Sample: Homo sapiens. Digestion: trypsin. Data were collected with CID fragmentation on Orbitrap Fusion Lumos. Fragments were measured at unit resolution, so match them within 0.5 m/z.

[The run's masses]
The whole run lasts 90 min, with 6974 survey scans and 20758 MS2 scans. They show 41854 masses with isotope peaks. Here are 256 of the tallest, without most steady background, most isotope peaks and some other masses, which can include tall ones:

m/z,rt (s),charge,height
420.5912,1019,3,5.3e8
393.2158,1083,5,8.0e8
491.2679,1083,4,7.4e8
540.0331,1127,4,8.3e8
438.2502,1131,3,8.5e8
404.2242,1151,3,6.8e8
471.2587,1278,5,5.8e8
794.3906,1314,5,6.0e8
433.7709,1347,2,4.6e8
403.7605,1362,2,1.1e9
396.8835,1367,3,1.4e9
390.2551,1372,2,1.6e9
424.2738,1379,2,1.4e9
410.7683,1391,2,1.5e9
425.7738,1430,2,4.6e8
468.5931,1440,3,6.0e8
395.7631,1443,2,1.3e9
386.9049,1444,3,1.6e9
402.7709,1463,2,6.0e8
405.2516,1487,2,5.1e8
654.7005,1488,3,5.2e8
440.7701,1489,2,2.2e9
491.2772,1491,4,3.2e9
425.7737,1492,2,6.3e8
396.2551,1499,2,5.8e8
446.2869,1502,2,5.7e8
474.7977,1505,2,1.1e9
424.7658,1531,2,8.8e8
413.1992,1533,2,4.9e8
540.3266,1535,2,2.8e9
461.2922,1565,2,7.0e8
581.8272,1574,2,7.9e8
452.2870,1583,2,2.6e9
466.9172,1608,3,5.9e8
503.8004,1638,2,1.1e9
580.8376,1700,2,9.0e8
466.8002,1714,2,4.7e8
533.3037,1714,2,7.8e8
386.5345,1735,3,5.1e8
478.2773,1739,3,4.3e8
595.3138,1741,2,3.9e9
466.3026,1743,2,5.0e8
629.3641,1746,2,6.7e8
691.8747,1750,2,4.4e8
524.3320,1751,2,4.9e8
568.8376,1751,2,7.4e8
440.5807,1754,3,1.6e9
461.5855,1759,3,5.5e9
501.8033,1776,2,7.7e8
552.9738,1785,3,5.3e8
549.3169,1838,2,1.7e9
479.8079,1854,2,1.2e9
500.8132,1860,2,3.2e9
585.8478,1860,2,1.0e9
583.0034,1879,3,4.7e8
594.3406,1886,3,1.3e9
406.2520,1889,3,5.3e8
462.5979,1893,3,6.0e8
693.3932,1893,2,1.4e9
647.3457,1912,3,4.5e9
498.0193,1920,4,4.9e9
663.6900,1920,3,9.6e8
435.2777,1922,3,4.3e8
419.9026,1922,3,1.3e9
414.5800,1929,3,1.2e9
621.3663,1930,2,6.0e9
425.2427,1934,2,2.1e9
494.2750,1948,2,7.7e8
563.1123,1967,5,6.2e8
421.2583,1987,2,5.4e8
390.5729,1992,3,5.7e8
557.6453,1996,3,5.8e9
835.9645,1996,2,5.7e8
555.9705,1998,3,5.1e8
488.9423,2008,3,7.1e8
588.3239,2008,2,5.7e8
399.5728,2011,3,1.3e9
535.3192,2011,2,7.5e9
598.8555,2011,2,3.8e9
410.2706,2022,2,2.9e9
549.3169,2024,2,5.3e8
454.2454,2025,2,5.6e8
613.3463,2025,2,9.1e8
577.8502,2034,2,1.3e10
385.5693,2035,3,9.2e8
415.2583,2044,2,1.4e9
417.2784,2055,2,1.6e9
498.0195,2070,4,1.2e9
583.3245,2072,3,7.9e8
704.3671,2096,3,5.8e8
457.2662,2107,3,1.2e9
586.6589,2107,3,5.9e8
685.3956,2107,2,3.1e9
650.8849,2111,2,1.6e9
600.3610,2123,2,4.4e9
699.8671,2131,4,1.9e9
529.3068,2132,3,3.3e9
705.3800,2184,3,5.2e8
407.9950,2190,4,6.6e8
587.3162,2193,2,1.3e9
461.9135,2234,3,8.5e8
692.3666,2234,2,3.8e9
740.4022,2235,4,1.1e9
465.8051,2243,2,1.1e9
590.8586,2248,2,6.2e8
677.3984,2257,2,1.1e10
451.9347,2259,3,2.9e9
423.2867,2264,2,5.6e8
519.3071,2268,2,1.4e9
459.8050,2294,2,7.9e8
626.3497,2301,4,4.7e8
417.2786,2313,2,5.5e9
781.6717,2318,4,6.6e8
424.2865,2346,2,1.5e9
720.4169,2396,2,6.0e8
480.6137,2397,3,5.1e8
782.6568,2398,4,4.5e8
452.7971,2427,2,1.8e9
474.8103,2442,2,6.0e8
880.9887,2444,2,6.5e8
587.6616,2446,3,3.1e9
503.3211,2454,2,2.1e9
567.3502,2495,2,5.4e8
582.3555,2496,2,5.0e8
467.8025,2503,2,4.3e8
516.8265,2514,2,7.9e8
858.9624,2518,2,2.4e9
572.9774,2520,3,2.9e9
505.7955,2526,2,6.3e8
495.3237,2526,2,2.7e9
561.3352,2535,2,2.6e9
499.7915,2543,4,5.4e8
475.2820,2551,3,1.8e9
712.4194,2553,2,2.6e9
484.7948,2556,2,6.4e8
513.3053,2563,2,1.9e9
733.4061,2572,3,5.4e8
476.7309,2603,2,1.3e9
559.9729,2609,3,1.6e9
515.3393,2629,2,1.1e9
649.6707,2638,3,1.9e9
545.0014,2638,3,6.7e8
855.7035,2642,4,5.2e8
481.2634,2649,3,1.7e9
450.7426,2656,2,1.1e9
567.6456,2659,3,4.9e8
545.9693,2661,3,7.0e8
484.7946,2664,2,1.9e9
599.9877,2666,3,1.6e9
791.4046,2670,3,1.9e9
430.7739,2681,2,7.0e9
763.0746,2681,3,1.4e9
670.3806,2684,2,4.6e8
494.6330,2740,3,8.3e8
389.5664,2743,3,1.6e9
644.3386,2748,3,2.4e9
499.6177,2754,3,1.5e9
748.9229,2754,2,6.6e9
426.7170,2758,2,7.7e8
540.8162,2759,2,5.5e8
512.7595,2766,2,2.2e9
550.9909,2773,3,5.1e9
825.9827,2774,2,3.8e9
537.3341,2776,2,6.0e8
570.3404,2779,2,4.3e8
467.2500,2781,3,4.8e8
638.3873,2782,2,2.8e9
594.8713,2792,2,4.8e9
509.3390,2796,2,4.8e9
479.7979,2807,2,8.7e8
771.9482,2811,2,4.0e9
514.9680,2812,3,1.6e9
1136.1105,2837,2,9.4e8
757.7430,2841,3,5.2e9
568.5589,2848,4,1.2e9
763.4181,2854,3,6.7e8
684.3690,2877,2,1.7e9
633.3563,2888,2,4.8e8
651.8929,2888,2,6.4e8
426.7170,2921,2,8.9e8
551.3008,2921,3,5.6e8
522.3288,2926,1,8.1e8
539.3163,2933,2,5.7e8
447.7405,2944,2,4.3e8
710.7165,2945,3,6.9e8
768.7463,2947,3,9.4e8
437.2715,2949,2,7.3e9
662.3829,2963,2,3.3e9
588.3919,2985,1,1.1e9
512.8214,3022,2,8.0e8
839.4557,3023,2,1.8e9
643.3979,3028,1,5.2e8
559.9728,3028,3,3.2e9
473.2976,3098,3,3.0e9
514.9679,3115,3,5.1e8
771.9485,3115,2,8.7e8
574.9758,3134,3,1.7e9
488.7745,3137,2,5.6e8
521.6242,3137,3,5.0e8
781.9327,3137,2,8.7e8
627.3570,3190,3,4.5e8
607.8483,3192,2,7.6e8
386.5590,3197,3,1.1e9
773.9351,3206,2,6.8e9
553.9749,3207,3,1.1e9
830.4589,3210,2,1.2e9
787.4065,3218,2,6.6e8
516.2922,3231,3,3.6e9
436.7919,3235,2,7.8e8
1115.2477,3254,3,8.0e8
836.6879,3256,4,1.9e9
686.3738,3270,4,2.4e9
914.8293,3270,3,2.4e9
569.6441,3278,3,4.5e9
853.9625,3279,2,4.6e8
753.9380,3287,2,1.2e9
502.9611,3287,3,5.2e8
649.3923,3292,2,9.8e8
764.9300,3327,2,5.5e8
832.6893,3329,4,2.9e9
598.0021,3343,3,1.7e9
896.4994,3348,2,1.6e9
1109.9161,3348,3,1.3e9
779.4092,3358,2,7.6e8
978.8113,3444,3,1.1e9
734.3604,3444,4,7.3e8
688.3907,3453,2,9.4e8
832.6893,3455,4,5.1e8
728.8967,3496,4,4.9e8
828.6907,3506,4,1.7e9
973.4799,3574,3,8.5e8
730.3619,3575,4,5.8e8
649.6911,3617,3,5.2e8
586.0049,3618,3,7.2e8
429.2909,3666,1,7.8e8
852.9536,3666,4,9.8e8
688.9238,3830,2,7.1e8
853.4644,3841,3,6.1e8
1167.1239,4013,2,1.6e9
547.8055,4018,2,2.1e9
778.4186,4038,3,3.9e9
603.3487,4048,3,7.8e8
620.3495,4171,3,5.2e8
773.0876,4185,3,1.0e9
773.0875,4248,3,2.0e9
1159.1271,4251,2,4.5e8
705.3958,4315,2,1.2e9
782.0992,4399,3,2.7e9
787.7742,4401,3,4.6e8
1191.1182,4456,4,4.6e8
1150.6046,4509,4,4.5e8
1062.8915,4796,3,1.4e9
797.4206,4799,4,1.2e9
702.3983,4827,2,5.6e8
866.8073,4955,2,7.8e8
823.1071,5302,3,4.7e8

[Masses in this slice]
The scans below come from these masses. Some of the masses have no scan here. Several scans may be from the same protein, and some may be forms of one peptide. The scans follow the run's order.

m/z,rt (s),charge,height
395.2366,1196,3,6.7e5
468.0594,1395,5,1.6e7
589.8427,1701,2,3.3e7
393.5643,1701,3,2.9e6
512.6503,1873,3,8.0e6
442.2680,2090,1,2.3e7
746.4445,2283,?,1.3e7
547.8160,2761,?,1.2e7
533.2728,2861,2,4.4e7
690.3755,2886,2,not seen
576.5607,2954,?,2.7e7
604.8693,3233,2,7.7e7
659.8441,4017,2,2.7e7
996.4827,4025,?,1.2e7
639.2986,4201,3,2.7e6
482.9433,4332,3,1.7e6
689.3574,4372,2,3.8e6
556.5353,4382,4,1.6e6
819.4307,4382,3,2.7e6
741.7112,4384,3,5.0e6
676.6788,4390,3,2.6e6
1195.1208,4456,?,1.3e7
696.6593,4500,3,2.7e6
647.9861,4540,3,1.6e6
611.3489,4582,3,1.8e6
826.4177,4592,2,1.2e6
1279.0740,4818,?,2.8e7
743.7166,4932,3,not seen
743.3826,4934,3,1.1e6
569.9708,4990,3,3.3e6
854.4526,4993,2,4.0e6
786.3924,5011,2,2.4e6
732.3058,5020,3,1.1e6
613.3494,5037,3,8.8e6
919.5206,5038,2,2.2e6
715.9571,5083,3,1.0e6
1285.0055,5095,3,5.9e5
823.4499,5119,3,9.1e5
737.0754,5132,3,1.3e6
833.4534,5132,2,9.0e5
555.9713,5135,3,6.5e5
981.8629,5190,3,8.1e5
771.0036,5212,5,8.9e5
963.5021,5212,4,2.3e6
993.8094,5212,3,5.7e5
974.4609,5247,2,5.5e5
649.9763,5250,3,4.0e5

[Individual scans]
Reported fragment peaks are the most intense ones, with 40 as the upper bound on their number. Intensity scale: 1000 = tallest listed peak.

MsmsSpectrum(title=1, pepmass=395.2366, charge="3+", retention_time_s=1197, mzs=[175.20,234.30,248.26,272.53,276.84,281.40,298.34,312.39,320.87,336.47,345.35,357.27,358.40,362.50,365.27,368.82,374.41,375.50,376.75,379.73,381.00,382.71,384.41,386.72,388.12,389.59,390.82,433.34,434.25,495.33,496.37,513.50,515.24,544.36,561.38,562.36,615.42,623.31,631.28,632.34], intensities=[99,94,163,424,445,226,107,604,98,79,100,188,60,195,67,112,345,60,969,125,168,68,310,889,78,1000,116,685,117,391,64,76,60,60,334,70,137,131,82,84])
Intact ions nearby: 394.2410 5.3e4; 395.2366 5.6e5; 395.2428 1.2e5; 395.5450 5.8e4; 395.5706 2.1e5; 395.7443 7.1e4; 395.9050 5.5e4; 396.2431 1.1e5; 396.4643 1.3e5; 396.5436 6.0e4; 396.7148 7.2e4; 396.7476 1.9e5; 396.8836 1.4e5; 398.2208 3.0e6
Best hit: (+229.16)-QHGAQGK(+229.16) (confidence 99%)
From: Endoplasmic reticulum metallopeptidase 1 (ERMP1, Q7Z2K6)
Assigned peaks:
* 248.26 = b2++
* 276.84 = b3++
* 281.40 = y3++
* 312.39 = b4++
* 345.35 = y5++
* 389.59 = p-H2O+++
* 433.34 = y2
* 434.25 = y2 M+1
* 495.33 = b2
* 496.37 = b2 M+1
* 544.36 = y3-NH3
* 561.38 = y3
* 562.36 = y3 M+1
* 615.42 = y4-NH3
* 623.31 = b4
* 632.34 = y4

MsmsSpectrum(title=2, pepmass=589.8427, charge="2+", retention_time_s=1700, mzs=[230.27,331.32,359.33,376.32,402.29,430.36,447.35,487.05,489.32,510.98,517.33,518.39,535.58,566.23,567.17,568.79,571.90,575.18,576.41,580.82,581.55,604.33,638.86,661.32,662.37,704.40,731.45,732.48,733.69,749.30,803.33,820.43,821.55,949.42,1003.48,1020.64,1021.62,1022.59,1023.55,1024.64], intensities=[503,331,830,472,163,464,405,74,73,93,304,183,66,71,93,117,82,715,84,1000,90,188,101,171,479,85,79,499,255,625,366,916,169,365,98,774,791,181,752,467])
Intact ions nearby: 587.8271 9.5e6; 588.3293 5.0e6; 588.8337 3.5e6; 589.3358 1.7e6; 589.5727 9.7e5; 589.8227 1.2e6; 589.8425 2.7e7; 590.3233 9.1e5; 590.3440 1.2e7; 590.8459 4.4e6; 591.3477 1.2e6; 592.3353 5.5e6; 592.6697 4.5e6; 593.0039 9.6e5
Best hit: (+229.16)-EASSGAAK(+229.16) (confidence 99%)
From: Collagen alpha-1(VI) chain (COL6A1, P12109)
Assigned peaks:
* 331.32 = a1
* 359.33 = b1
* 376.32 = y1
* 402.29 = a2
* 430.36 = b2
* 447.35 = y2
* 489.32 = a3
* 517.33 = b3
* 575.18 = y4
* 580.82 = p-H2O++
* 604.33 = b4
* 661.32 = b5
* 662.37 = y5
* 704.40 = a6
* 731.45 = y6-H2O
* 732.48 = b6
* 749.30 = y6
* 803.33 = b7
* 820.43 = y7
* 821.55 = y7 M+1

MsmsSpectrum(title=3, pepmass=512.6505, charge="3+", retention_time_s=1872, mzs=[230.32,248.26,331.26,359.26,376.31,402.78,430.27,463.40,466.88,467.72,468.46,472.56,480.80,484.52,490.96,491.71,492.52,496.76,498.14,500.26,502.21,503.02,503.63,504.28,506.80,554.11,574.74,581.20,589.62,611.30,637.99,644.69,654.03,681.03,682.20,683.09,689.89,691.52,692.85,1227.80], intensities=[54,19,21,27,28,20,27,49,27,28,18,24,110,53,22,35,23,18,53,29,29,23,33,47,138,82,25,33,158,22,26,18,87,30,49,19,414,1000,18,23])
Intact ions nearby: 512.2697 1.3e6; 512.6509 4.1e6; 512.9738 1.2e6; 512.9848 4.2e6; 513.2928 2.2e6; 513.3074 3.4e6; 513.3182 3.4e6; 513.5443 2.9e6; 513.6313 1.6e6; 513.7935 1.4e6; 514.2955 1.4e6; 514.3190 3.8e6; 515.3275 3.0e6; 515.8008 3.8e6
Best hit: (+229.16)-EASSGAAK(+229.16)K(+229.16) (confidence 90%)
From: Collagen alpha-1(VI) chain (COL6A1, P12109)
Assigned peaks:
* 376.31 = y1
* 430.27 = b2
* 466.88 = y5++
* 506.80 = p-H2O+++
* 554.11 = y7++
* 589.62 = y8++

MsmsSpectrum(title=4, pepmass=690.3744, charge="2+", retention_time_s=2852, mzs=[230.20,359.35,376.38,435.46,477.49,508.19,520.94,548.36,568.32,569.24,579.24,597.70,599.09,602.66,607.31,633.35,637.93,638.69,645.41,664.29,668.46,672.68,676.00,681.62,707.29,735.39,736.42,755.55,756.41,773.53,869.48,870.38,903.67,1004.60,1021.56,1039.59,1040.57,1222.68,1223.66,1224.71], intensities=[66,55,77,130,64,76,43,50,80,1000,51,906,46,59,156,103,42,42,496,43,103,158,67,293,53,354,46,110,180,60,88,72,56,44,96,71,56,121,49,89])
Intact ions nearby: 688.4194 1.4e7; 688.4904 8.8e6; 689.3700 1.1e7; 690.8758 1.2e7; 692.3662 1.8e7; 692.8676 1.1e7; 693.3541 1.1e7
Best hit: (+229.16)-EC(+45.99)VQPATK(+229.16) (confidence 99%)
From: Sarcoplasmic/endoplasmic reticulum calcium ATPase 2 (ATP2A2, P16615)
Assigned peaks:
* 376.38 = y1
* 477.49 = y2
* 508.19 = b2
* 548.36 = y3
* 579.24 = a3
* 607.31 = b3
* 645.41 = y4
* 681.62 = p-H2O++
* 707.29 = a4
* 735.39 = b4
* 736.42 = b4 M+1
* 755.55 = y5-H2O
* 756.41 = y5-NH3
* 773.53 = y5
* 1021.56 = y7

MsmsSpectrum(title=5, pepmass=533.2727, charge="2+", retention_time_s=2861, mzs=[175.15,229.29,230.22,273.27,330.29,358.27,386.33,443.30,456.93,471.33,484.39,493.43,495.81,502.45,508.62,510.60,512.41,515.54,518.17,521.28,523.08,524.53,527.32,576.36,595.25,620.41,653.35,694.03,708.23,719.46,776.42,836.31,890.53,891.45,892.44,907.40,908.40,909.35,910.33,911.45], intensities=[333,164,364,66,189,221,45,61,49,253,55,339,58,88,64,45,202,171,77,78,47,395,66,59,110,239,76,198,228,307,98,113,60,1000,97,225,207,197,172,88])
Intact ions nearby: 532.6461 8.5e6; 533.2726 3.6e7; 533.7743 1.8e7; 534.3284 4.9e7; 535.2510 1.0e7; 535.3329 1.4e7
Best hit: (+229.16)-QIC(+45.99)VGDR (confidence 99%)
From: Cathepsin G (CTSG, P08311)
Assigned peaks:
* 175.15 = y1
* 273.27 = y2-NH3
* 330.29 = a1
* 358.27 = b1
* 443.30 = a2
* 471.33 = b2
* 524.53 = p-H2O++
* 595.25 = y5
* 620.41 = b3
* 708.23 = y6
* 719.46 = b4
* 776.42 = b5
* 891.45 = b6
* 892.44 = b6 M+1

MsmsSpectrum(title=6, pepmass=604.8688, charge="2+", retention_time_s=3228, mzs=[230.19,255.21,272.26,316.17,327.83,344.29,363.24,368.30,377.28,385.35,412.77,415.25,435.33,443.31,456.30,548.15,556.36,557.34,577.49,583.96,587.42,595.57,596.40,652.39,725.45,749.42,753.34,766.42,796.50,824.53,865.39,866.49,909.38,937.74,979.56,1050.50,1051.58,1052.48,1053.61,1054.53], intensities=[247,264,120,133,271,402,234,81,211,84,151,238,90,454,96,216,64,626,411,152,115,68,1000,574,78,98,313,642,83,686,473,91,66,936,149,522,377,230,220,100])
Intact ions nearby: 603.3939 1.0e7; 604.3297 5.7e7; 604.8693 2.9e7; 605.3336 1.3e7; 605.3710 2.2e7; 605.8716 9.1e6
Best hit: (+229.16)-NVNPVALPR (confidence 99%)
From: Cathepsin G (CTSG, P08311)
Assigned peaks:
* 255.21 = y2-NH3
* 272.26 = y2
* 316.17 = a1
* 344.29 = b1
* 368.30 = y3-NH3
* 385.35 = y3
* 415.25 = a2
* 443.31 = b2
* 456.30 = y4
* 557.34 = b3
* 652.39 = y6
* 725.45 = a5
* 749.42 = y7-NH3
* 753.34 = b5
* 766.42 = y7
* 796.50 = a6
* 824.53 = b6
* 865.39 = y8
* 866.49 = y8 M+1

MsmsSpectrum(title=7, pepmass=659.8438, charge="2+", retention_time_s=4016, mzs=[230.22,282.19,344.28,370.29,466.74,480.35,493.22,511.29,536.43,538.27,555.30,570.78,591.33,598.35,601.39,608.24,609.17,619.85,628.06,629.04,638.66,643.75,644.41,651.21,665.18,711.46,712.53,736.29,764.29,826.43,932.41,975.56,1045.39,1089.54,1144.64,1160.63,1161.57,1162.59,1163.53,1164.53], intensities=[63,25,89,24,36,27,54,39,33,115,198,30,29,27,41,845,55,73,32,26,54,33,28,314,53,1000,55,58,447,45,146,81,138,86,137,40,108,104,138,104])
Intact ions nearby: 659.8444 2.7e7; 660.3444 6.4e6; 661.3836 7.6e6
Best hit: (+229.16)-NC(+45.99)DGVPALVR (confidence 99%)
From: Catenin delta-1 (CTNND1, O60716)
Assigned peaks:
* 344.28 = b1
* 370.29 = y3-NH3
* 493.22 = b2
* 538.27 = y5-NH3
* 555.30 = y5
* 591.33 = b3-NH3
* 608.24 = b3
* 609.17 = b3 M+1
* 651.21 = p-H2O++
* 665.18 = b4
* 711.46 = y7
* 712.53 = y7 M+1
* 736.29 = a5
* 764.29 = b5
* 826.43 = y8
* 932.41 = b7
* 975.56 = y9
* 1045.39 = b8
* 1144.64 = b9

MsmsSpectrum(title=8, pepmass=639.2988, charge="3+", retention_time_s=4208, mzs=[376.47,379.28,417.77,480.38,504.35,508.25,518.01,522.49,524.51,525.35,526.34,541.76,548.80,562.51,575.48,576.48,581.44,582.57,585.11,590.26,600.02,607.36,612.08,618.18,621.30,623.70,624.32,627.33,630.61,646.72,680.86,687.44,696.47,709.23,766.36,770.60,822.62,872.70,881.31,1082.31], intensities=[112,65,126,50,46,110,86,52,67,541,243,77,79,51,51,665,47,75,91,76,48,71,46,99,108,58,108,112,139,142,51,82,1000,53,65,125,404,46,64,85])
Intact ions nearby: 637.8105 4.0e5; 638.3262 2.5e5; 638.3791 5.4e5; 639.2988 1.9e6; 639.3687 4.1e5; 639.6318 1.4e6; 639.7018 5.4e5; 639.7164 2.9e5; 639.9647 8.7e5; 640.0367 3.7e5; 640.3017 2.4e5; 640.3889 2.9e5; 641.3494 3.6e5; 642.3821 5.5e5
Best hit: (+229.16)-DSC(+45.99)QGDSGGPLVC(+45.99)K(+229.16) (confidence 99%)
From: Tryptase beta-2 (TPSB2, P20231) (or a close relative)
Assigned peaks:
* 376.47 = y1
* 417.77 = y5++
* 504.35 = b8-H2O++
* 508.25 = y2-NH3
* 525.35 = y2
* 526.34 = y2 M+1
* 541.76 = b9++
* 590.26 = b10++
* 607.36 = y3-NH3
* 624.32 = y3
* 646.72 = b11++
* 687.44 = b12-H2O++
* 696.47 = b12++
* 709.23 = b4
* 766.36 = b5
* 770.60 = b13++
* 881.31 = b6
* 1082.31 = b9

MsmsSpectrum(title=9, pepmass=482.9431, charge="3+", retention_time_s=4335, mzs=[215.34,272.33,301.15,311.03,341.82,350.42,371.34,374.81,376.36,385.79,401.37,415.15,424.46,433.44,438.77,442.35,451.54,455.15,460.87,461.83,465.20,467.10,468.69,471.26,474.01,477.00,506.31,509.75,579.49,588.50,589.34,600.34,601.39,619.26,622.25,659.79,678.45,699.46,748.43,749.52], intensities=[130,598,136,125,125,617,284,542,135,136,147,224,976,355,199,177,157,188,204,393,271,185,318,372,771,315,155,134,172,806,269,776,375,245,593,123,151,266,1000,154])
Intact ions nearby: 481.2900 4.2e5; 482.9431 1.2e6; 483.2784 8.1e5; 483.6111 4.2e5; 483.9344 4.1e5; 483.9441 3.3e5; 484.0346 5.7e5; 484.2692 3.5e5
Best hit: (+229.16)-IYLEVDNVPR (confidence 99%)
From: Diacylglycerol kinase alpha (DGKA, P23743)
Assigned peaks:
* 272.33 = y2
* 301.15 = y5++
* 350.42 = y6++
* 371.34 = y3
* 424.46 = b5++
* 471.26 = y8++
* 477.00 = p-H2O+++
* 506.31 = b2
* 579.49 = b8-H2O++
* 588.50 = b8++
* 600.34 = y5
* 601.39 = y5 M+1
* 619.26 = b3
* 699.46 = y6
* 748.43 = b4
* 749.52 = b4 M+1

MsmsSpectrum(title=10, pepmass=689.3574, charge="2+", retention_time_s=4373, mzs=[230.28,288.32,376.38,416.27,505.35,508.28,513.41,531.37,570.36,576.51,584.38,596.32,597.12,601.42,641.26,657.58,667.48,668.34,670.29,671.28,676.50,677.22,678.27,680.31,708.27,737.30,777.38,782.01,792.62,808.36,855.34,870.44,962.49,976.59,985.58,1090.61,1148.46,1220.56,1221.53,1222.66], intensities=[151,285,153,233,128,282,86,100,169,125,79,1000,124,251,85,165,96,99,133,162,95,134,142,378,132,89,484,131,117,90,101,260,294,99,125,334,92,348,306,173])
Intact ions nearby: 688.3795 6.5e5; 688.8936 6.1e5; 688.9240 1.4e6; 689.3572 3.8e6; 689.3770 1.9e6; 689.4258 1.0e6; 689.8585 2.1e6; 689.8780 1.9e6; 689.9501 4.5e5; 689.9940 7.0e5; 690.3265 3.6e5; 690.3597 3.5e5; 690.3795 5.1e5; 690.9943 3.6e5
Best hit: (+229.16)-ADC(+45.99)LVPSEIR (confidence 90%)
From: Septin-5 (SEPTIN5, Q99719)
Assigned peaks:
* 288.32 = y2
* 416.27 = b2
* 584.38 = y5-NH3
* 601.42 = y5
* 678.27 = b4
* 680.31 = p-H2O++
* 777.38 = b5
* 962.49 = y8
* 1090.61 = b8

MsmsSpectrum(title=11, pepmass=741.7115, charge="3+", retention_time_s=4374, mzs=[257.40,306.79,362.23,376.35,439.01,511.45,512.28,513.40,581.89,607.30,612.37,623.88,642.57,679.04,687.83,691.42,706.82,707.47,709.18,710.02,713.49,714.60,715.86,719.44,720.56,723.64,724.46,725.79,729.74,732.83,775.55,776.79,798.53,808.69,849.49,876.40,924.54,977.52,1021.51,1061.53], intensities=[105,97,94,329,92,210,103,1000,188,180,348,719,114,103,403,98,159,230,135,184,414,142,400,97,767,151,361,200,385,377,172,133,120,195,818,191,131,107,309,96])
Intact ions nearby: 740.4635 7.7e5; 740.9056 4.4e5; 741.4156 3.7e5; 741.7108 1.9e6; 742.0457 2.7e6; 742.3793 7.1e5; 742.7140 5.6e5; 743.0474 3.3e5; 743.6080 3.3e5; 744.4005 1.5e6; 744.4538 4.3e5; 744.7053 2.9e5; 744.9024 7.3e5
Best hit: (+229.16)-C(+45.99)IDLEPDNATTYVHK(+229.16) (confidence 99%)
From: Mitochondrial import receptor subunit TOM70 (TOMM70, O94826)
Assigned peaks:
* 257.40 = y2++
* 306.79 = y3++
* 376.35 = y1
* 439.01 = y5++
* 513.40 = y2
* 581.89 = y8++
* 607.30 = b3
* 612.37 = y3
* 623.88 = b9++
* 679.04 = y10-H2O++
* 687.83 = y10++
* 715.86 = b11-H2O++
* 720.56 = b4
* 775.55 = y4
* 849.49 = b5
* 924.54 = b14++
* 977.52 = y6
* 1061.53 = b7

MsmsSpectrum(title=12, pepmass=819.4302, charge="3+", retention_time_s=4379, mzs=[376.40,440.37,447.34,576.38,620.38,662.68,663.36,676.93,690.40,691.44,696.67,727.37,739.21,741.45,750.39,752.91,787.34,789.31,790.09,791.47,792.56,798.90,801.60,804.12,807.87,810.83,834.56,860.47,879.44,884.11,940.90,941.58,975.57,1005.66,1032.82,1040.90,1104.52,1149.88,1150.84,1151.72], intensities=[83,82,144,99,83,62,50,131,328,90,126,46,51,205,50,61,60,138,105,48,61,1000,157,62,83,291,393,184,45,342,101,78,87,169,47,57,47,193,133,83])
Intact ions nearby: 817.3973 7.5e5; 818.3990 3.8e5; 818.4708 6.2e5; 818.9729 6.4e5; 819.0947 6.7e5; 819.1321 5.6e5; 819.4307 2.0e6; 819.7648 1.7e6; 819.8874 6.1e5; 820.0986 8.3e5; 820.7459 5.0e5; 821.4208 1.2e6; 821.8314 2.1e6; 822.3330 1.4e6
Best hit: (+229.16)-YK(+229.16)EPC(+45.99)GGLEDAVNEAK(+229.16) (confidence 99%)
From: Collagen alpha-1(VI) chain (COL6A1, P12109)
Assigned peaks:
* 376.40 = y1
* 440.37 = b3++
* 447.34 = y2
* 576.38 = y3
* 620.38 = b7++
* 676.93 = b8++
* 690.40 = y4
* 691.44 = y4 M+1
* 750.39 = b2
* 798.90 = b10++
* 834.56 = b11++
* 860.47 = y6
* 879.44 = b3
* 884.11 = b12++
* 940.90 = b13++
* 975.57 = y7
* 1005.66 = b14++
* 1040.90 = b15++
* 1104.52 = y8

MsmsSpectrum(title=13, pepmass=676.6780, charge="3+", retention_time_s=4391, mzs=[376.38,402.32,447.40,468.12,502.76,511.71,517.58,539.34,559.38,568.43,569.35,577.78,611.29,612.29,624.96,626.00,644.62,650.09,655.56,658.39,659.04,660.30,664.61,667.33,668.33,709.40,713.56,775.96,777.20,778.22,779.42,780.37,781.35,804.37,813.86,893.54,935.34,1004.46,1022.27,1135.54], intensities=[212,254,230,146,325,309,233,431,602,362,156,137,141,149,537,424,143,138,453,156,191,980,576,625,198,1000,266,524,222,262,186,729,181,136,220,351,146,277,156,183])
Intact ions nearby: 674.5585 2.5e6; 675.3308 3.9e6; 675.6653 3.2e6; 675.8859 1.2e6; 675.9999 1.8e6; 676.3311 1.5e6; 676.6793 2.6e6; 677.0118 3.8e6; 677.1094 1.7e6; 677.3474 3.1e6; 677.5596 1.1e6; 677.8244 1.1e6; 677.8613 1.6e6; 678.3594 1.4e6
Best hit: (+229.16)-C(+45.99)SQDPESLLLQHNLR (confidence 99%)
From: Signal transducer and activator of transcription 2 (STAT2, P52630)
Assigned peaks:
* 402.32 = y3
* 447.40 = y7++
* 502.76 = b7-H2O++
* 511.71 = b7++
* 539.34 = y4
* 559.38 = b8-H2O++
* 568.43 = b8++
* 612.29 = y10++
* 624.96 = b9++
* 660.30 = y11++
* 667.33 = y5
* 668.33 = y5 M+1
* 709.40 = b4
* 780.37 = y6
* 781.35 = y6 M+1
* 813.86 = b12++
* 893.54 = y7
* 935.34 = b6
* 1004.46 = b7-H2O
* 1022.27 = b7
* 1135.54 = b8

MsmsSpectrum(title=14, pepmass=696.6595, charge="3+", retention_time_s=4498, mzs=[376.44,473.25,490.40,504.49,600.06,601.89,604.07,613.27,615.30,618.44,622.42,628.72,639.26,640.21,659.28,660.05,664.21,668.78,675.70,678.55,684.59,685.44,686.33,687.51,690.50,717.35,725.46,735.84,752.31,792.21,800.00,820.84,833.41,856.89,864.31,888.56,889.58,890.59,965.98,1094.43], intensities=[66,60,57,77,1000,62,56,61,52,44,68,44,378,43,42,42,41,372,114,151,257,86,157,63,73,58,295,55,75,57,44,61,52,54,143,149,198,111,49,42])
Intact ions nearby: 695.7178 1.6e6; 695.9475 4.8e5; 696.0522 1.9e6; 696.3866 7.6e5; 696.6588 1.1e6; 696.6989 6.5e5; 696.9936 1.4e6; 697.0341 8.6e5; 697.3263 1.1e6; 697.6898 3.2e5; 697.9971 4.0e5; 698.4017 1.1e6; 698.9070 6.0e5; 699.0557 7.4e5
Best hit: (+229.16)-DC(+45.99)VGDVTENQIC(+45.99)NK(+229.16) (confidence 90%)
From: Thrombospondin-1 (THBS1, P07996)
Assigned peaks:
* 473.25 = y2-NH3
* 490.40 = y2
* 639.26 = y3
* 640.21 = y3 M+1
* 668.78 = b10++
* 725.46 = b11++
* 752.31 = y4
* 800.00 = b12++
* 856.89 = b13++
* 864.31 = b6
* 1094.43 = b8

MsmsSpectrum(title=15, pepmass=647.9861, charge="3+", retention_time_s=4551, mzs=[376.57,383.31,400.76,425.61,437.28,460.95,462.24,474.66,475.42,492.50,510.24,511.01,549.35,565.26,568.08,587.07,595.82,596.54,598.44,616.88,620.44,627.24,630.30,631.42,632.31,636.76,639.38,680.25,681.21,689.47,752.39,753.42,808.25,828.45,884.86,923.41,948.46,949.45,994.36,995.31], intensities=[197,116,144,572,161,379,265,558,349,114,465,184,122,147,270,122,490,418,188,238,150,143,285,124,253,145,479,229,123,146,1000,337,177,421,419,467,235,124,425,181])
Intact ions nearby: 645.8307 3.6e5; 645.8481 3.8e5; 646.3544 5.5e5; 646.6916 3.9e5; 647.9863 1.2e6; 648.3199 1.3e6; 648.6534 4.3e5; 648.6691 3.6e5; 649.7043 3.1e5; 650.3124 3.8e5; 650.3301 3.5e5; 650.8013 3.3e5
Best hit: (+229.16)-YVM(+15.99)LPVADQDQC(+45.99)IR (confidence 99%)
From: Haptoglobin (HP, P00738)
Assigned peaks:
* 437.28 = y3
* 462.24 = y7++
* 510.24 = b7++
* 565.26 = y4
* 568.08 = b8++
* 595.82 = y10++
* 632.31 = b9++
* 639.38 = b3
* 680.25 = y5
* 681.21 = y5 M+1
* 689.47 = b10++
* 752.39 = b4
* 808.25 = y6
* 884.86 = b13++
* 923.41 = y7
* 948.46 = b6
* 949.45 = b6 M+1
* 994.36 = y8
* 995.31 = y8 M+1

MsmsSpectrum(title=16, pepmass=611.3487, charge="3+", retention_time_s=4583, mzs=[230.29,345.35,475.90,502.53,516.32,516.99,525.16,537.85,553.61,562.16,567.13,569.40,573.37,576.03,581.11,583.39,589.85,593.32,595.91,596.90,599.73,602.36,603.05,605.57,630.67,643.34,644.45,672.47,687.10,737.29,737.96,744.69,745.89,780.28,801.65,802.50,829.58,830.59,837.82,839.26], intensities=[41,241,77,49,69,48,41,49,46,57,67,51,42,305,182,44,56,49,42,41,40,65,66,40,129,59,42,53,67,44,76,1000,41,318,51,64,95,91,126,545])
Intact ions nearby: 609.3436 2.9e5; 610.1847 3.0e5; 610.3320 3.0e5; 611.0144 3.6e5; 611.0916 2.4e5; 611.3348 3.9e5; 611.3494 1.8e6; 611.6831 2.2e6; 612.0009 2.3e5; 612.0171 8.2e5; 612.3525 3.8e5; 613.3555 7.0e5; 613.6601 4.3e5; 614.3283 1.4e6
Best hit: (+229.16)-EWK(+229.16)EEVLDAVR (confidence 99%)
From: 2'-5'-oligoadenylate synthase-like protein (OASL, Q15646)
Assigned peaks:
* 345.35 = y3
* 573.37 = y5
* 581.11 = b5++
* 630.67 = b6++
* 672.47 = y6
* 687.10 = b7++
* 744.69 = b8++
* 780.28 = b9++
* 801.65 = y7
* 829.58 = b10++

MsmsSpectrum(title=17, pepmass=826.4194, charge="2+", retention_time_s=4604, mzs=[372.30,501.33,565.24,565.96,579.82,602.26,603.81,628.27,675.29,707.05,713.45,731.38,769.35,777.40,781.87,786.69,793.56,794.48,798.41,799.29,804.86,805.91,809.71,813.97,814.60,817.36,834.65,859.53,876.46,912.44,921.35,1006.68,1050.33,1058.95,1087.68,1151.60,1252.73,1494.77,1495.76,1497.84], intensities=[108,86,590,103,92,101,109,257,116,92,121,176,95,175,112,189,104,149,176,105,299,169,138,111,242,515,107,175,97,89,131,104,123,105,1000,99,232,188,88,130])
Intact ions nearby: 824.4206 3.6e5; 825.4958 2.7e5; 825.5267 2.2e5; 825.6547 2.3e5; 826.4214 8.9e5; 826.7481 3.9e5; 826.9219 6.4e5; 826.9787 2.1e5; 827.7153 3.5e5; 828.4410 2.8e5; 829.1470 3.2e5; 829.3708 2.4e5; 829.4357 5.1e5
Best hit: (+229.16)-GITTEQLDALGC(+45.99)R (confidence 99%)
From: Queuine tRNA-ribosyltransferase catalytic subunit 1 (QTRT1, Q9BXR0)
Assigned peaks:
* 372.30 = a2
* 501.33 = b3
* 565.24 = y5
* 602.26 = b4
* 713.45 = b5-H2O
* 731.38 = b5
* 793.56 = y7
* 817.36 = p-H2O++
* 859.53 = b6
* 921.35 = y8
* 1050.33 = y9
* 1087.68 = b8
* 1151.60 = y10
* 1252.73 = y11

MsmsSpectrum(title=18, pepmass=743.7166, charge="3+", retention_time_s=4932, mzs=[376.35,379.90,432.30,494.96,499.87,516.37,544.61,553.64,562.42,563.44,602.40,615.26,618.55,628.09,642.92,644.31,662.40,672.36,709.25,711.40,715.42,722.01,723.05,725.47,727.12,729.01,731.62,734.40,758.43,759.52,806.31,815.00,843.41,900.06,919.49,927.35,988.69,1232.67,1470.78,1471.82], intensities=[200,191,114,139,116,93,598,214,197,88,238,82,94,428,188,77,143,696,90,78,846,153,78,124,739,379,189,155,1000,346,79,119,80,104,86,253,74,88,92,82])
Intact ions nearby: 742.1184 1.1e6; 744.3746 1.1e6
Best hit: (+229.16)-TVSSSEVSVC(+45.99)SEPVWK(+229.16) as its M+1 isotope (confidence 80%)
From: Phosphatidylinositol 4,5-bisphosphate 3-kinase catalytic subunit delta isoform (PIK3CD, O00329), if the peptide is right
Assigned peaks:
* 376.35 = y1
* 379.90 = y4++
* 494.96 = b8-H2O++
* 544.61 = b9-H2O++
* 553.64 = b9++
* 562.42 = y2
* 563.44 = y2 M+1
* 628.09 = b10++
* 644.31 = y3-NH3
* 662.40 = b11-H2O++
* 727.12 = b12-H2O++
* 758.43 = y4
* 759.52 = y4 M+1
* 900.06 = y14++
* 919.49 = b7
* 927.35 = b15++
* 988.69 = b8-H2O
* 1470.78 = b12
* 1471.82 = b12 M+1

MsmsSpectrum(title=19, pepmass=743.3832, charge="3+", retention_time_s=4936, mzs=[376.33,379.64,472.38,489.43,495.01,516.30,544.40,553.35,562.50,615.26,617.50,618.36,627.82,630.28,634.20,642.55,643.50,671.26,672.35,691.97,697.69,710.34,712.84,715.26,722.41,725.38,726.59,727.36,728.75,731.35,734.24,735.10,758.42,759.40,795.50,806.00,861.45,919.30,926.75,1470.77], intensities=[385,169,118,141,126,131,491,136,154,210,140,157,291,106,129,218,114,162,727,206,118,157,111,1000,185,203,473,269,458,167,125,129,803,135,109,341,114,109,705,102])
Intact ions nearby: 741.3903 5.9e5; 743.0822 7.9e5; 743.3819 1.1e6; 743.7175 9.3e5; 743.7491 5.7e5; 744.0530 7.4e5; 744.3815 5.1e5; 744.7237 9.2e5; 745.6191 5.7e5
Best hit: (+229.16)-TVSSSEVSVC(+45.99)SEPVWK(+229.16) (confidence 90%)
From: Phosphatidylinositol 4,5-bisphosphate 3-kinase catalytic subunit delta isoform (PIK3CD, O00329)
Assigned peaks:
* 376.33 = y1
* 489.43 = a3
* 495.01 = b8-H2O++
* 544.40 = y2-H2O or b9-H2O++
* 553.35 = b9++
* 562.50 = y2 or y7++
* 627.82 = b10++
* 671.26 = b11++
* 758.42 = y4
* 759.40 = y4 M+1
* 919.30 = b7
* 926.75 = b15++
* 1470.77 = b12

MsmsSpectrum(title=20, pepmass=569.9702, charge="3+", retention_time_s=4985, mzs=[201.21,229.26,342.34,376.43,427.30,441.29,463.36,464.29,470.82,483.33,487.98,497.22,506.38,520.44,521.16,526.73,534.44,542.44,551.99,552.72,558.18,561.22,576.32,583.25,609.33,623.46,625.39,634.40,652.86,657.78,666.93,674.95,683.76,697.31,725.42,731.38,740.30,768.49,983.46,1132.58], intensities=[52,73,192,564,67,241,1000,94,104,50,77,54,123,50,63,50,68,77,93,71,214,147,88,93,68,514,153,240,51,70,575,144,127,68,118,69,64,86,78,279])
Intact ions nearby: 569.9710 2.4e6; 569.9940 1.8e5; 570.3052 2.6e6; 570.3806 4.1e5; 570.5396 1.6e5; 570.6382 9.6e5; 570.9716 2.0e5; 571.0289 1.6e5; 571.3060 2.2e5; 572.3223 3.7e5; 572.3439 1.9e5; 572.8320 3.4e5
Best hit: DLLVQQASQC(+45.99)LSK(+229.16) (confidence 99%)
From: Heterogeneous nuclear ribonucleoprotein U-like protein 2 (HNRNPUL2, Q1KMD3)
Assigned peaks:
* 201.21 = a2
* 229.26 = b2
* 342.34 = b3
* 376.43 = y1
* 427.30 = y5++
* 441.29 = b4
* 463.36 = y2
* 464.29 = y2 M+1
* 470.82 = y6++
* 483.33 = b9-H2O++
* 497.22 = y7-H2O++
* 506.38 = y7++
* 576.32 = y3
* 623.46 = b11++
* 625.39 = y9-H2O++
* 634.40 = y9++
* 657.78 = b12-H2O++
* 666.93 = b12++
* 674.95 = y10-H2O++
* 683.76 = y10++
* 697.31 = b6
* 725.42 = y4
* 731.38 = y11-H2O++
* 768.49 = b7
* 983.46 = b9
* 1132.58 = b10

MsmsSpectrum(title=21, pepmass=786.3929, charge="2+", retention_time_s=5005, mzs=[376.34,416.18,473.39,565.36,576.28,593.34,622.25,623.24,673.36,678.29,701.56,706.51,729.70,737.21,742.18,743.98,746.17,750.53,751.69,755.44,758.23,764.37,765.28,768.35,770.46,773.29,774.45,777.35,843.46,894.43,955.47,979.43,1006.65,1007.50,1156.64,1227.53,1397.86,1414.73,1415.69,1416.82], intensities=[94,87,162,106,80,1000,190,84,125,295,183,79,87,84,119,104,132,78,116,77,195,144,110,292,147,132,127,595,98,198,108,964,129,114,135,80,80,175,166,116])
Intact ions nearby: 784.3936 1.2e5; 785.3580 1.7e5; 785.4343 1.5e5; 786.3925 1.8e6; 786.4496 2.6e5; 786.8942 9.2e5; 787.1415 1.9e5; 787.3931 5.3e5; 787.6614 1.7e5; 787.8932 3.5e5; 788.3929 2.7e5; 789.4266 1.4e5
Best hit: (+229.16)-GEC(+45.99)IVSDFTIGR (confidence 99%)
From: Nuclear pore complex protein Nup98-Nup96 (NUP98, P52948)
Assigned peaks:
* 416.18 = b2
* 576.28 = y5-NH3
* 593.34 = y5
* 678.29 = b4
* 894.43 = y8
* 979.43 = b7
* 1007.50 = y9
* 1156.64 = y10
* 1227.53 = b9

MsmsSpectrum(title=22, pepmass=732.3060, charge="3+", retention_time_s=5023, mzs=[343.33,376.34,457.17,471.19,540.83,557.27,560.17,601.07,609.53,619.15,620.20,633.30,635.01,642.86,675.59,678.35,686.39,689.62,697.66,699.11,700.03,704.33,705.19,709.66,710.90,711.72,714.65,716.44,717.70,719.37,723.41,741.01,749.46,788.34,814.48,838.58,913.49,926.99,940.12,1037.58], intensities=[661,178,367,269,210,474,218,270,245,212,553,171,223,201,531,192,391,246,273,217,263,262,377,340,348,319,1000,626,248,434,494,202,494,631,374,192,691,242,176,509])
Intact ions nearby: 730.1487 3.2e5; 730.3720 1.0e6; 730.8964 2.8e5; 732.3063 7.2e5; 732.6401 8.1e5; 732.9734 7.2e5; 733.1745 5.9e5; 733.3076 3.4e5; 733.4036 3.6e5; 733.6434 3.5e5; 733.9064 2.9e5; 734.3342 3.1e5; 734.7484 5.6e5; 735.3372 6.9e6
Best hit: (+229.16)-NNVEQVC(+45.99)C(+45.99)SFEC(+45.99)QPAR as its M+1 isotope (confidence 90%)
From: Collagen alpha-1(VI) chain (COL6A1, P12109)
Assigned peaks:
* 343.33 = y3
* 471.19 = y4
* 557.27 = b3
* 620.20 = y5
* 686.39 = b4
* 723.41 = b10++
* 749.46 = y6
* 814.48 = b5
* 913.49 = b6

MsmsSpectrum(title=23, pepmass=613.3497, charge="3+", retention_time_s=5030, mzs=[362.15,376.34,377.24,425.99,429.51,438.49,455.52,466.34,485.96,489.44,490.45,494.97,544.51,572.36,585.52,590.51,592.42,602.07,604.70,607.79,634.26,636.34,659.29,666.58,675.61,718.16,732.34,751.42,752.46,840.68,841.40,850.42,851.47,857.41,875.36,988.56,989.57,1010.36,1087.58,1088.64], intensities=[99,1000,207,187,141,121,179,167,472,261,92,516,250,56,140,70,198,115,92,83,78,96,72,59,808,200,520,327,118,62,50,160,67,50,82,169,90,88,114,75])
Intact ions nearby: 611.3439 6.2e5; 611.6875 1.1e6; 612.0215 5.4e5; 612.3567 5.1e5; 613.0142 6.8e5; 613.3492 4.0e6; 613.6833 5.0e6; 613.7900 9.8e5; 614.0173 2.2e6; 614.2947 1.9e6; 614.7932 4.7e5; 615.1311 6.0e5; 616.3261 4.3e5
Best hit: (+229.16)-SQTIDTIVDM(+15.99)IK(+229.16) (confidence 99%)
From: Collagen alpha-1(VI) chain (COL6A1, P12109)
Assigned peaks:
* 376.34 = y1
* 377.24 = y1 M+1
* 425.99 = y5++
* 438.49 = b6++
* 485.96 = b7-H2O++
* 489.44 = y2
* 490.45 = y2 M+1
* 494.97 = b7++
* 544.51 = b8++
* 590.51 = y8++
* 602.07 = b9++
* 636.34 = y3
* 659.29 = b4
* 666.58 = b10-H2O++
* 675.61 = b10++
* 732.34 = b11++
* 751.42 = y4
* 752.46 = y4 M+1
* 850.42 = y5
* 851.47 = y5 M+1
* 857.41 = b6-H2O
* 875.36 = b6
* 988.56 = b7
* 989.57 = b7 M+1
* 1087.58 = b8
* 1088.64 = b8 M+1

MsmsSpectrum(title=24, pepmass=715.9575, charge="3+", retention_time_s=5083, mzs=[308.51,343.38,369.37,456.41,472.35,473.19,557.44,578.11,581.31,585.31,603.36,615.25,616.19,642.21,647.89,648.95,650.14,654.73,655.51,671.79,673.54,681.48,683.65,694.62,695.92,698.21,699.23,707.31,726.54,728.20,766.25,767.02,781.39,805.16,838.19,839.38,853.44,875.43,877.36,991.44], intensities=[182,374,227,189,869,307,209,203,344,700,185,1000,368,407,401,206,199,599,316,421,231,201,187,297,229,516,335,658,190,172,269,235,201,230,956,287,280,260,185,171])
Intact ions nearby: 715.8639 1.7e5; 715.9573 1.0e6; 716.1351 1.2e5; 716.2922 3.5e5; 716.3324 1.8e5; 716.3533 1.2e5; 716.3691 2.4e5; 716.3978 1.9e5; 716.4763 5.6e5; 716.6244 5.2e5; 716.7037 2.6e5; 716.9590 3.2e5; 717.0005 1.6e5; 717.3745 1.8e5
Best hit: (+229.16)-C(+45.99)ENTDPGYNC(+45.99)LPC(+45.99)PPR (confidence 90%)
From: Thrombospondin-1 (THBS1, P07996)
Assigned peaks:
* 369.37 = y3
* 578.11 = y9++ or b8++
* 615.25 = y5
* 616.19 = y5 M+1
* 654.73 = y11++
* 728.20 = y6
* 766.25 = b11++
* 838.19 = b5
* 839.38 = b5 M+1
* 875.43 = y15-H2O++
* 877.36 = y7
* 991.44 = y8

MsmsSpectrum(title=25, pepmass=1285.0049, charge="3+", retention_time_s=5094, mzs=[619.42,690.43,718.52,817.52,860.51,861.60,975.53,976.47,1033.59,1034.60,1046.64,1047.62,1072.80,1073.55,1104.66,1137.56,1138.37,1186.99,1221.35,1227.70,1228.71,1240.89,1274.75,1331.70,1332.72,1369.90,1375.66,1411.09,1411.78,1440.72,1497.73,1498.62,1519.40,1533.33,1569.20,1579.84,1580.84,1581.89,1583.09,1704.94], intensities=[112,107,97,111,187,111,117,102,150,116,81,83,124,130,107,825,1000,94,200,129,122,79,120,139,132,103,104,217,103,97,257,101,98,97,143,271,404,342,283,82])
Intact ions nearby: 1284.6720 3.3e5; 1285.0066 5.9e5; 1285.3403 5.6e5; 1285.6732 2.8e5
Best hit: (+229.16)-YLIVVTDGHPLEGYK(+229.16)EPC(+45.99)GGLEDAVNEAK(+229.16) as its M+3 isotope (confidence 90%)
From: Collagen alpha-1(VI) chain (COL6A1, P12109)
Assigned peaks:
* 619.42 = b3
* 690.43 = y4
* 718.52 = b4
* 817.52 = b5
* 860.51 = y6
* 861.60 = y6 M+1
* 975.53 = y7
* 1033.59 = b7
* 1034.60 = b7 M+1
* 1072.80 = b15++
* 1104.66 = y8
* 1137.56 = b16++
* 1227.70 = b9
* 1228.71 = b9 M+1
* 1274.75 = y10
* 1331.70 = y11
* 1332.72 = y11 M+1
* 1580.84 = b25++

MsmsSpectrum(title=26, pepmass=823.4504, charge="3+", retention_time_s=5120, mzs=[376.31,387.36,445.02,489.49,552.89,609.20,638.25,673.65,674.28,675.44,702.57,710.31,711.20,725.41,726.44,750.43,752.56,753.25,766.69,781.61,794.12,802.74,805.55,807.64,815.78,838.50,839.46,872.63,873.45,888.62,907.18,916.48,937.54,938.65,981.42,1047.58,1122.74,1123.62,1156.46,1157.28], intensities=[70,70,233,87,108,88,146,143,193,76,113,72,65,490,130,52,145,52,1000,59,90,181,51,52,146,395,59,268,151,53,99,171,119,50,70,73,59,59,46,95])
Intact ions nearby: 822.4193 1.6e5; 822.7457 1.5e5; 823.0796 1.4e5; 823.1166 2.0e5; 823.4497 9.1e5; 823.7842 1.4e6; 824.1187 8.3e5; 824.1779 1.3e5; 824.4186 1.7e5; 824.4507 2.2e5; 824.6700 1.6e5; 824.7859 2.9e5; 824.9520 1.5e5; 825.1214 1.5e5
Best hit: (+229.16)-AK(+229.16)DDSELEGQVISC(+45.99)LK(+229.16) (confidence 99%)
From: Golgi apparatus protein 1 (GLG1, Q92896)
Assigned peaks:
* 376.31 = y1
* 387.36 = b3++
* 445.02 = b4++
* 489.49 = y2
* 552.89 = b6++ or y8-H2O++
* 638.25 = y3
* 702.57 = b9++
* 725.41 = y4
* 726.44 = y4 M+1
* 766.69 = b10++
* 815.78 = b11++
* 838.50 = y5
* 872.63 = b12++
* 888.62 = b4
* 907.18 = b13-H2O++
* 916.48 = b13++
* 937.54 = y6
* 938.65 = y6 M+1
* 1122.74 = y8

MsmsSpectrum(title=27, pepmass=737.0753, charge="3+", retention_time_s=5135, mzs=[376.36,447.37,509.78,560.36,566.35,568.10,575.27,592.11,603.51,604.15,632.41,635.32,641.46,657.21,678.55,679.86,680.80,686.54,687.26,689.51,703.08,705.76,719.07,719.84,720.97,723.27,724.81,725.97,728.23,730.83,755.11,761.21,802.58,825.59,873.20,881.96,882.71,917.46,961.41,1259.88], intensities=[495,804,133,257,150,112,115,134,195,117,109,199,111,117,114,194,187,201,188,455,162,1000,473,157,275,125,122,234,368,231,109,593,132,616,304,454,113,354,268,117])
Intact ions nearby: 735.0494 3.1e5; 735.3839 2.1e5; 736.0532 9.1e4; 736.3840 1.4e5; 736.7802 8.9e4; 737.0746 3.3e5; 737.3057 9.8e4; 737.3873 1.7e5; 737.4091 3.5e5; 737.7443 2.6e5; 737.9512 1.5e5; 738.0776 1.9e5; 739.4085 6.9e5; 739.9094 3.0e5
Best hit: (+229.16)-LDSSESIGLQNFEIAK(+229.16) (confidence 99%)
From: Collagen alpha-1(VI) chain (COL6A1, P12109)
Assigned peaks:
* 376.36 = y1
* 447.37 = y2
* 509.78 = b8++
* 560.36 = y3
* 566.35 = b9++
* 632.41 = b4
* 678.55 = b11-H2O++
* 687.26 = b11++
* 689.51 = y4
* 724.81 = y11++
* 761.21 = b12++ or b5
* 825.59 = b13++
* 873.20 = b14-H2O++
* 881.96 = b14++
* 917.46 = b15++
* 961.41 = b7

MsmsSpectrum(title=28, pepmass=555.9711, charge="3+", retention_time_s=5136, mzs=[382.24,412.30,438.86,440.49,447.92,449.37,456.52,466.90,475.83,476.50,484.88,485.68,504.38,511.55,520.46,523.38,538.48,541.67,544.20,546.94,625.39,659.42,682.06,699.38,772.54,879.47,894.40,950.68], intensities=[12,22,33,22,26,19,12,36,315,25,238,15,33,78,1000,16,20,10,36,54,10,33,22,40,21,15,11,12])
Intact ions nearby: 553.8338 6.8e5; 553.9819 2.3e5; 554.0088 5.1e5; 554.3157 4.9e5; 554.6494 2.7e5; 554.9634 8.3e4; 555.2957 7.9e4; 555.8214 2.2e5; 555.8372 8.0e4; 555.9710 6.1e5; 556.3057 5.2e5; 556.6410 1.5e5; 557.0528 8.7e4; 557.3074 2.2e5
Best hit: (+229.16)-DAYTTLLNQLER (confidence 90%)
From: Probable ATP-dependent RNA helicase DDX60 (DDX60, Q8IY21)
Assigned peaks:
* 438.86 = b6-H2O++
* 447.92 = b6++
* 484.88 = y8-H2O++
* 504.38 = b7++
* 544.20 = y9++
* 659.42 = y5
* 682.06 = b10++
* 772.54 = y6

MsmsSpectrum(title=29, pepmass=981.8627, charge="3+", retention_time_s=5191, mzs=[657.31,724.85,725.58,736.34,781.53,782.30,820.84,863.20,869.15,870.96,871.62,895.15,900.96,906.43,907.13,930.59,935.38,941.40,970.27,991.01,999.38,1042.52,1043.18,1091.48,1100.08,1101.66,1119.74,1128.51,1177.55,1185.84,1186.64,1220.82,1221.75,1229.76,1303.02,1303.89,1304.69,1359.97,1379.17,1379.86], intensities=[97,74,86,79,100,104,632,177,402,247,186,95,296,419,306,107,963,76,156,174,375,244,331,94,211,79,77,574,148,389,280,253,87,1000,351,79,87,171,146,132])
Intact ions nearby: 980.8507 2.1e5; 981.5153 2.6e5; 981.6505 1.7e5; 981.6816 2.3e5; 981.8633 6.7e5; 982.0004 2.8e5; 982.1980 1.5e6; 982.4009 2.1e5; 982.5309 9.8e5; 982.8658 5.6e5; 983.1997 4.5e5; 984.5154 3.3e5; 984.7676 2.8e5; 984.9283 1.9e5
Best hit: LLLFSDGNSQGATPAAIEK(+229.16)AVQEAQR (confidence 90%)
From: Collagen alpha-1(VI) chain (COL6A1, P12109)
Assigned peaks:
* 736.34 = y11++
* 820.84 = y13++
* 869.15 = y23+++
* 870.96 = y14++
* 906.43 = y15++
* 930.59 = b9-NH3
* 935.38 = y16++
* 999.38 = y17++
* 1042.52 = y18++
* 1100.08 = y19++
* 1128.51 = y20++
* 1185.84 = y21++
* 1303.02 = y23++
* 1304.69 = b13

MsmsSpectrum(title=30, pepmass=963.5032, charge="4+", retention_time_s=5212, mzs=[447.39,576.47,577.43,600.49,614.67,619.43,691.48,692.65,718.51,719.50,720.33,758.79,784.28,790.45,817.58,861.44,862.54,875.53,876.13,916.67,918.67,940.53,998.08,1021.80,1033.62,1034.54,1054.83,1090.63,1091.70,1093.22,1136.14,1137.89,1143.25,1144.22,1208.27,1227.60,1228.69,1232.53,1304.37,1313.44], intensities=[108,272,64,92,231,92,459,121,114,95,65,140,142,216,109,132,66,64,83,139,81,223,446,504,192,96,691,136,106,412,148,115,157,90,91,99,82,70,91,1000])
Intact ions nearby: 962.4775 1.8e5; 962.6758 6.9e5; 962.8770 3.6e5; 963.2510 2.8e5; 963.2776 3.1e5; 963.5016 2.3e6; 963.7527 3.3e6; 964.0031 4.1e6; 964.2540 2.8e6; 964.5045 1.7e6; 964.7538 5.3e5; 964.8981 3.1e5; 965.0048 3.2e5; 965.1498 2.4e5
Best hit: (+229.16)-YLIVVTDGHPLEGYK(+229.16)EPC(+45.99)GGLEDAVN(+0.98)EAK(+229.16) (confidence 98%)
From: Collagen alpha-1(VI) chain (COL6A1, P12109)
Assigned peaks:
* 447.39 = y2
* 576.47 = y3
* 577.43 = y3 M+1
* 614.67 = b9++
* 619.43 = b3
* 691.48 = y4
* 692.65 = y4 M+1
* 718.51 = b4
* 758.79 = b16+++
* 784.28 = b12++
* 790.45 = y5
* 817.58 = b5
* 861.44 = y6
* 862.54 = y6 M+1
* 875.53 = y20+++
* 918.67 = b6
* 940.53 = y22+++
* 1033.62 = b7
* 1034.54 = b7 M+1
* 1090.63 = b8
* 1091.70 = b8 M+1
* 1143.25 = y17++
* 1227.60 = b9
* 1228.69 = b9 M+1

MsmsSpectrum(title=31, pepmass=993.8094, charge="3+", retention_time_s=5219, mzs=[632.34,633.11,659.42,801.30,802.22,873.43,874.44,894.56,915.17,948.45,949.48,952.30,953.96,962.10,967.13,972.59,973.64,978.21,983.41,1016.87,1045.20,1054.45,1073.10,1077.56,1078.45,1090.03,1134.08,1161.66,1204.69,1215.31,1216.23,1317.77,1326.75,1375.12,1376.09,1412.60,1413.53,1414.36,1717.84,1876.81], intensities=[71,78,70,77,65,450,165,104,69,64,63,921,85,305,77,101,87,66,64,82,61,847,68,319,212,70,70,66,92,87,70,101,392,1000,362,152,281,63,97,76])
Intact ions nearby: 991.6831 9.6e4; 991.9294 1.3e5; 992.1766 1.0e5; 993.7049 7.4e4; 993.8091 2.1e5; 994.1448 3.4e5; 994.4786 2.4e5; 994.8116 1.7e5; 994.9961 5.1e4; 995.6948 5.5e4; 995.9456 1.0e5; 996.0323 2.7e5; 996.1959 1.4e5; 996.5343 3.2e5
Best hit: (+229.16)-VGWSVDFSRPQLGEDEFSYGFDGR (confidence 90%)
From: Heterogeneous nuclear ribonucleoprotein U-like protein 2 (HNRNPUL2, Q1KMD3)
Assigned peaks:
* 632.34 = b9++
* 659.42 = b4
* 873.43 = b6
* 874.44 = b6 M+1
* 894.56 = b14++
* 948.45 = y8
* 952.30 = b15++
* 1016.87 = b16++
* 1054.45 = y18++
* 1077.56 = y9
* 1078.45 = y9 M+1
* 1090.03 = b17++
* 1204.69 = y21++
* 1215.31 = b19++
* 1375.12 = b22++

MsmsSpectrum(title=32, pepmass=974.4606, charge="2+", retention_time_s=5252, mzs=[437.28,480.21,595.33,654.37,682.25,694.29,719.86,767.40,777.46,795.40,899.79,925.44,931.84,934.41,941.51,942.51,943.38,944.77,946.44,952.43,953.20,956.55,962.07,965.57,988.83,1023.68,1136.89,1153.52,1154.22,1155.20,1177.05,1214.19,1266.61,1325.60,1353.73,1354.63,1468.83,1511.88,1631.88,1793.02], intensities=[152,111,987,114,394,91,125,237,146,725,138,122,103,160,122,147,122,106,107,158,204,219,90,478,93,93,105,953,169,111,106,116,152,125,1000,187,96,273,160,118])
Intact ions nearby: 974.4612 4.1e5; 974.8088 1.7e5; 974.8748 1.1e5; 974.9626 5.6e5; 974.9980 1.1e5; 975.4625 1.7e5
Best hit: (+229.16)-SYDSLPNFTAADC(+45.99)LR (confidence 99%)
From: Protein FAM91A1 (FAM91A1, Q658Y4)
Assigned peaks:
* 437.28 = y3
* 480.21 = b2
* 595.33 = b3
* 654.37 = a4
* 682.25 = b4
* 694.29 = y6
* 767.40 = a5
* 777.46 = b5-H2O
* 795.40 = y7 or b5
* 925.44 = y8-NH3
* 942.51 = y8
* 965.57 = p-H2O++
* 1153.52 = y10
* 1266.61 = y11
* 1325.60 = b10
* 1353.73 = y12
* 1354.63 = y12 M+1
* 1468.83 = y13
* 1511.88 = b12
* 1631.88 = y14

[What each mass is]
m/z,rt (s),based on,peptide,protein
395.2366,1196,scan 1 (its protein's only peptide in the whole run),(+229.16)-QHGAQGK(+229.16),ERMP1 (rests on one peptide)
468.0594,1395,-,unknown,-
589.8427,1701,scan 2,(+229.16)-EASSGAAK(+229.16),COL6A1
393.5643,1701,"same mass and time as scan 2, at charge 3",(+229.16)-EASSGAAK(+229.16),COL6A1
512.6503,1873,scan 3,(+229.16)-EASSGAAK(+229.16)K(+229.16),COL6A1
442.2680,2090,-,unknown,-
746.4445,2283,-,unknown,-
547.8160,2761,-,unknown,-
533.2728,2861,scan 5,(+229.16)-QIC(+45.99)VGDR,CTSG
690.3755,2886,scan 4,(+229.16)-EC(+45.99)VQPATK(+229.16),ATP2A2
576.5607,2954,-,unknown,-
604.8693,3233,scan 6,(+229.16)-NVNPVALPR,CTSG
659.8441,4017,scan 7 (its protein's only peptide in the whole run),(+229.16)-NC(+45.99)DGVPALVR,CTNND1 (rests on one peptide)
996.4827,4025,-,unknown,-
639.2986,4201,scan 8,(+229.16)-DSC(+45.99)QGDSGGPLVC(+45.99)K(+229.16),TPSB2 (or a close relative)
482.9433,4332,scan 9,(+229.16)-IYLEVDNVPR,DGKA
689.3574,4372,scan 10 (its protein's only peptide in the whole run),(+229.16)-ADC(+45.99)LVPSEIR,SEPTIN5 (rests on one peptide)
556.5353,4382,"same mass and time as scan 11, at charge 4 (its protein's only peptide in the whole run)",(+229.16)-C(+45.99)IDLEPDNATTYVHK(+229.16),TOMM70 (rests on one peptide)
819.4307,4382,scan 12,(+229.16)-YK(+229.16)EPC(+45.99)GGLEDAVNEAK(+229.16),COL6A1
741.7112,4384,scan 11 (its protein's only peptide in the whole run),(+229.16)-C(+45.99)IDLEPDNATTYVHK(+229.16),TOMM70 (rests on one peptide)
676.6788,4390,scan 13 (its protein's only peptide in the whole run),(+229.16)-C(+45.99)SQDPESLLLQHNLR,STAT2 (rests on one peptide)
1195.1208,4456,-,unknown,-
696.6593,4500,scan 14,(+229.16)-DC(+45.99)VGDVTENQIC(+45.99)NK(+229.16),THBS1
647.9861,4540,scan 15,(+229.16)-YVM(+15.99)LPVADQDQC(+45.99)IR,HP
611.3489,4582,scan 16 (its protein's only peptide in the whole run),(+229.16)-EWK(+229.16)EEVLDAVR,OASL (rests on one peptide)
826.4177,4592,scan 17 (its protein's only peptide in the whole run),(+229.16)-GITTEQLDALGC(+45.99)R,QTRT1 (rests on one peptide)
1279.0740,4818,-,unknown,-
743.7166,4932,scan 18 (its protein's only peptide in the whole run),(+229.16)-TVSSSEVSVC(+45.99)SEPVWK(+229.16) as its M+1 isotope (uncertain),"PIK3CD, if the peptide is right (rests on one peptide)"
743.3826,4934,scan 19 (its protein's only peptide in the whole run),(+229.16)-TVSSSEVSVC(+45.99)SEPVWK(+229.16),PIK3CD (rests on one peptide)
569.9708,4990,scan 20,DLLVQQASQC(+45.99)LSK(+229.16),HNRNPUL2
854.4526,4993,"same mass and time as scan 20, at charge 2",DLLVQQASQC(+45.99)LSK(+229.16),HNRNPUL2
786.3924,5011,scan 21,(+229.16)-GEC(+45.99)IVSDFTIGR,NUP98
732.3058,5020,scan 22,(+229.16)-NNVEQVC(+45.99)C(+45.99)SFEC(+45.99)QPAR as its M+1 isotope,COL6A1
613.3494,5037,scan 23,(+229.16)-SQTIDTIVDM(+15.99)IK(+229.16),COL6A1
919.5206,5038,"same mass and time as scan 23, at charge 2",(+229.16)-SQTIDTIVDM(+15.99)IK(+229.16),COL6A1
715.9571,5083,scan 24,(+229.16)-C(+45.99)ENTDPGYNC(+45.99)LPC(+45.99)PPR,THBS1
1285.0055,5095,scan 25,(+229.16)-YLIVVTDGHPLEGYK(+229.16)EPC(+45.99)GGLEDAVNEAK(+229.16) as its M+3 isotope,COL6A1
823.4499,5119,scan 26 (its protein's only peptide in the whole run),(+229.16)-AK(+229.16)DDSELEGQVISC(+45.99)LK(+229.16),GLG1 (rests on one peptide)
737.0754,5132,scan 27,(+229.16)-LDSSESIGLQNFEIAK(+229.16),COL6A1
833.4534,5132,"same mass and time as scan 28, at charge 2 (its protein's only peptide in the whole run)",(+229.16)-DAYTTLLNQLER,DDX60 (rests on one peptide)
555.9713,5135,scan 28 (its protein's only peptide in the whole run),(+229.16)-DAYTTLLNQLER,DDX60 (rests on one peptide)
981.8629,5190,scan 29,LLLFSDGNSQGATPAAIEK(+229.16)AVQEAQR,COL6A1
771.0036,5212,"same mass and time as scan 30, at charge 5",(+229.16)-YLIVVTDGHPLEGYK(+229.16)EPC(+45.99)GGLEDAVN(+0.98)EAK(+229.16),COL6A1
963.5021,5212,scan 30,(+229.16)-YLIVVTDGHPLEGYK(+229.16)EPC(+45.99)GGLEDAVN(+0.98)EAK(+229.16),COL6A1
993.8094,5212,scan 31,(+229.16)-VGWSVDFSRPQLGEDEFSYGFDGR,HNRNPUL2
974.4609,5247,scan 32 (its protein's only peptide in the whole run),(+229.16)-SYDSLPNFTAADC(+45.99)LR,FAM91A1 (rests on one peptide)
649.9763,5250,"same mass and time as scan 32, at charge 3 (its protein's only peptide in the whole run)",(+229.16)-SYDSLPNFTAADC(+45.99)LR,FAM91A1 (rests on one peptide)

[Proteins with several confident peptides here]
- Scans 2, 3, 12, 22, 23, 25, 27, 29 and 30: 8 peptides of Collagen alpha-1(VI) chain (COL6A1, P12109). These scans cover residues 152-180, 229-256, 620-635, 929-937 and 939-964 of its 1028 residues.
- Scans 5 and 6: 2 peptides of Cathepsin G (CTSG, P08311). These scans cover residues 123-131 and 184-190 of its 255 residues.
- Scans 14 and 24: 2 peptides of Thrombospondin-1 (THBS1, P07996). These scans cover residues 530-543 and 608-623 of its 1170 residues.
- Scans 20 and 31: 2 peptides of Heterogeneous nuclear ribonucleoprotein U-like protein 2 (HNRNPUL2, Q1KMD3). These scans cover residues 316-339 and 509-521 of its 747 residues.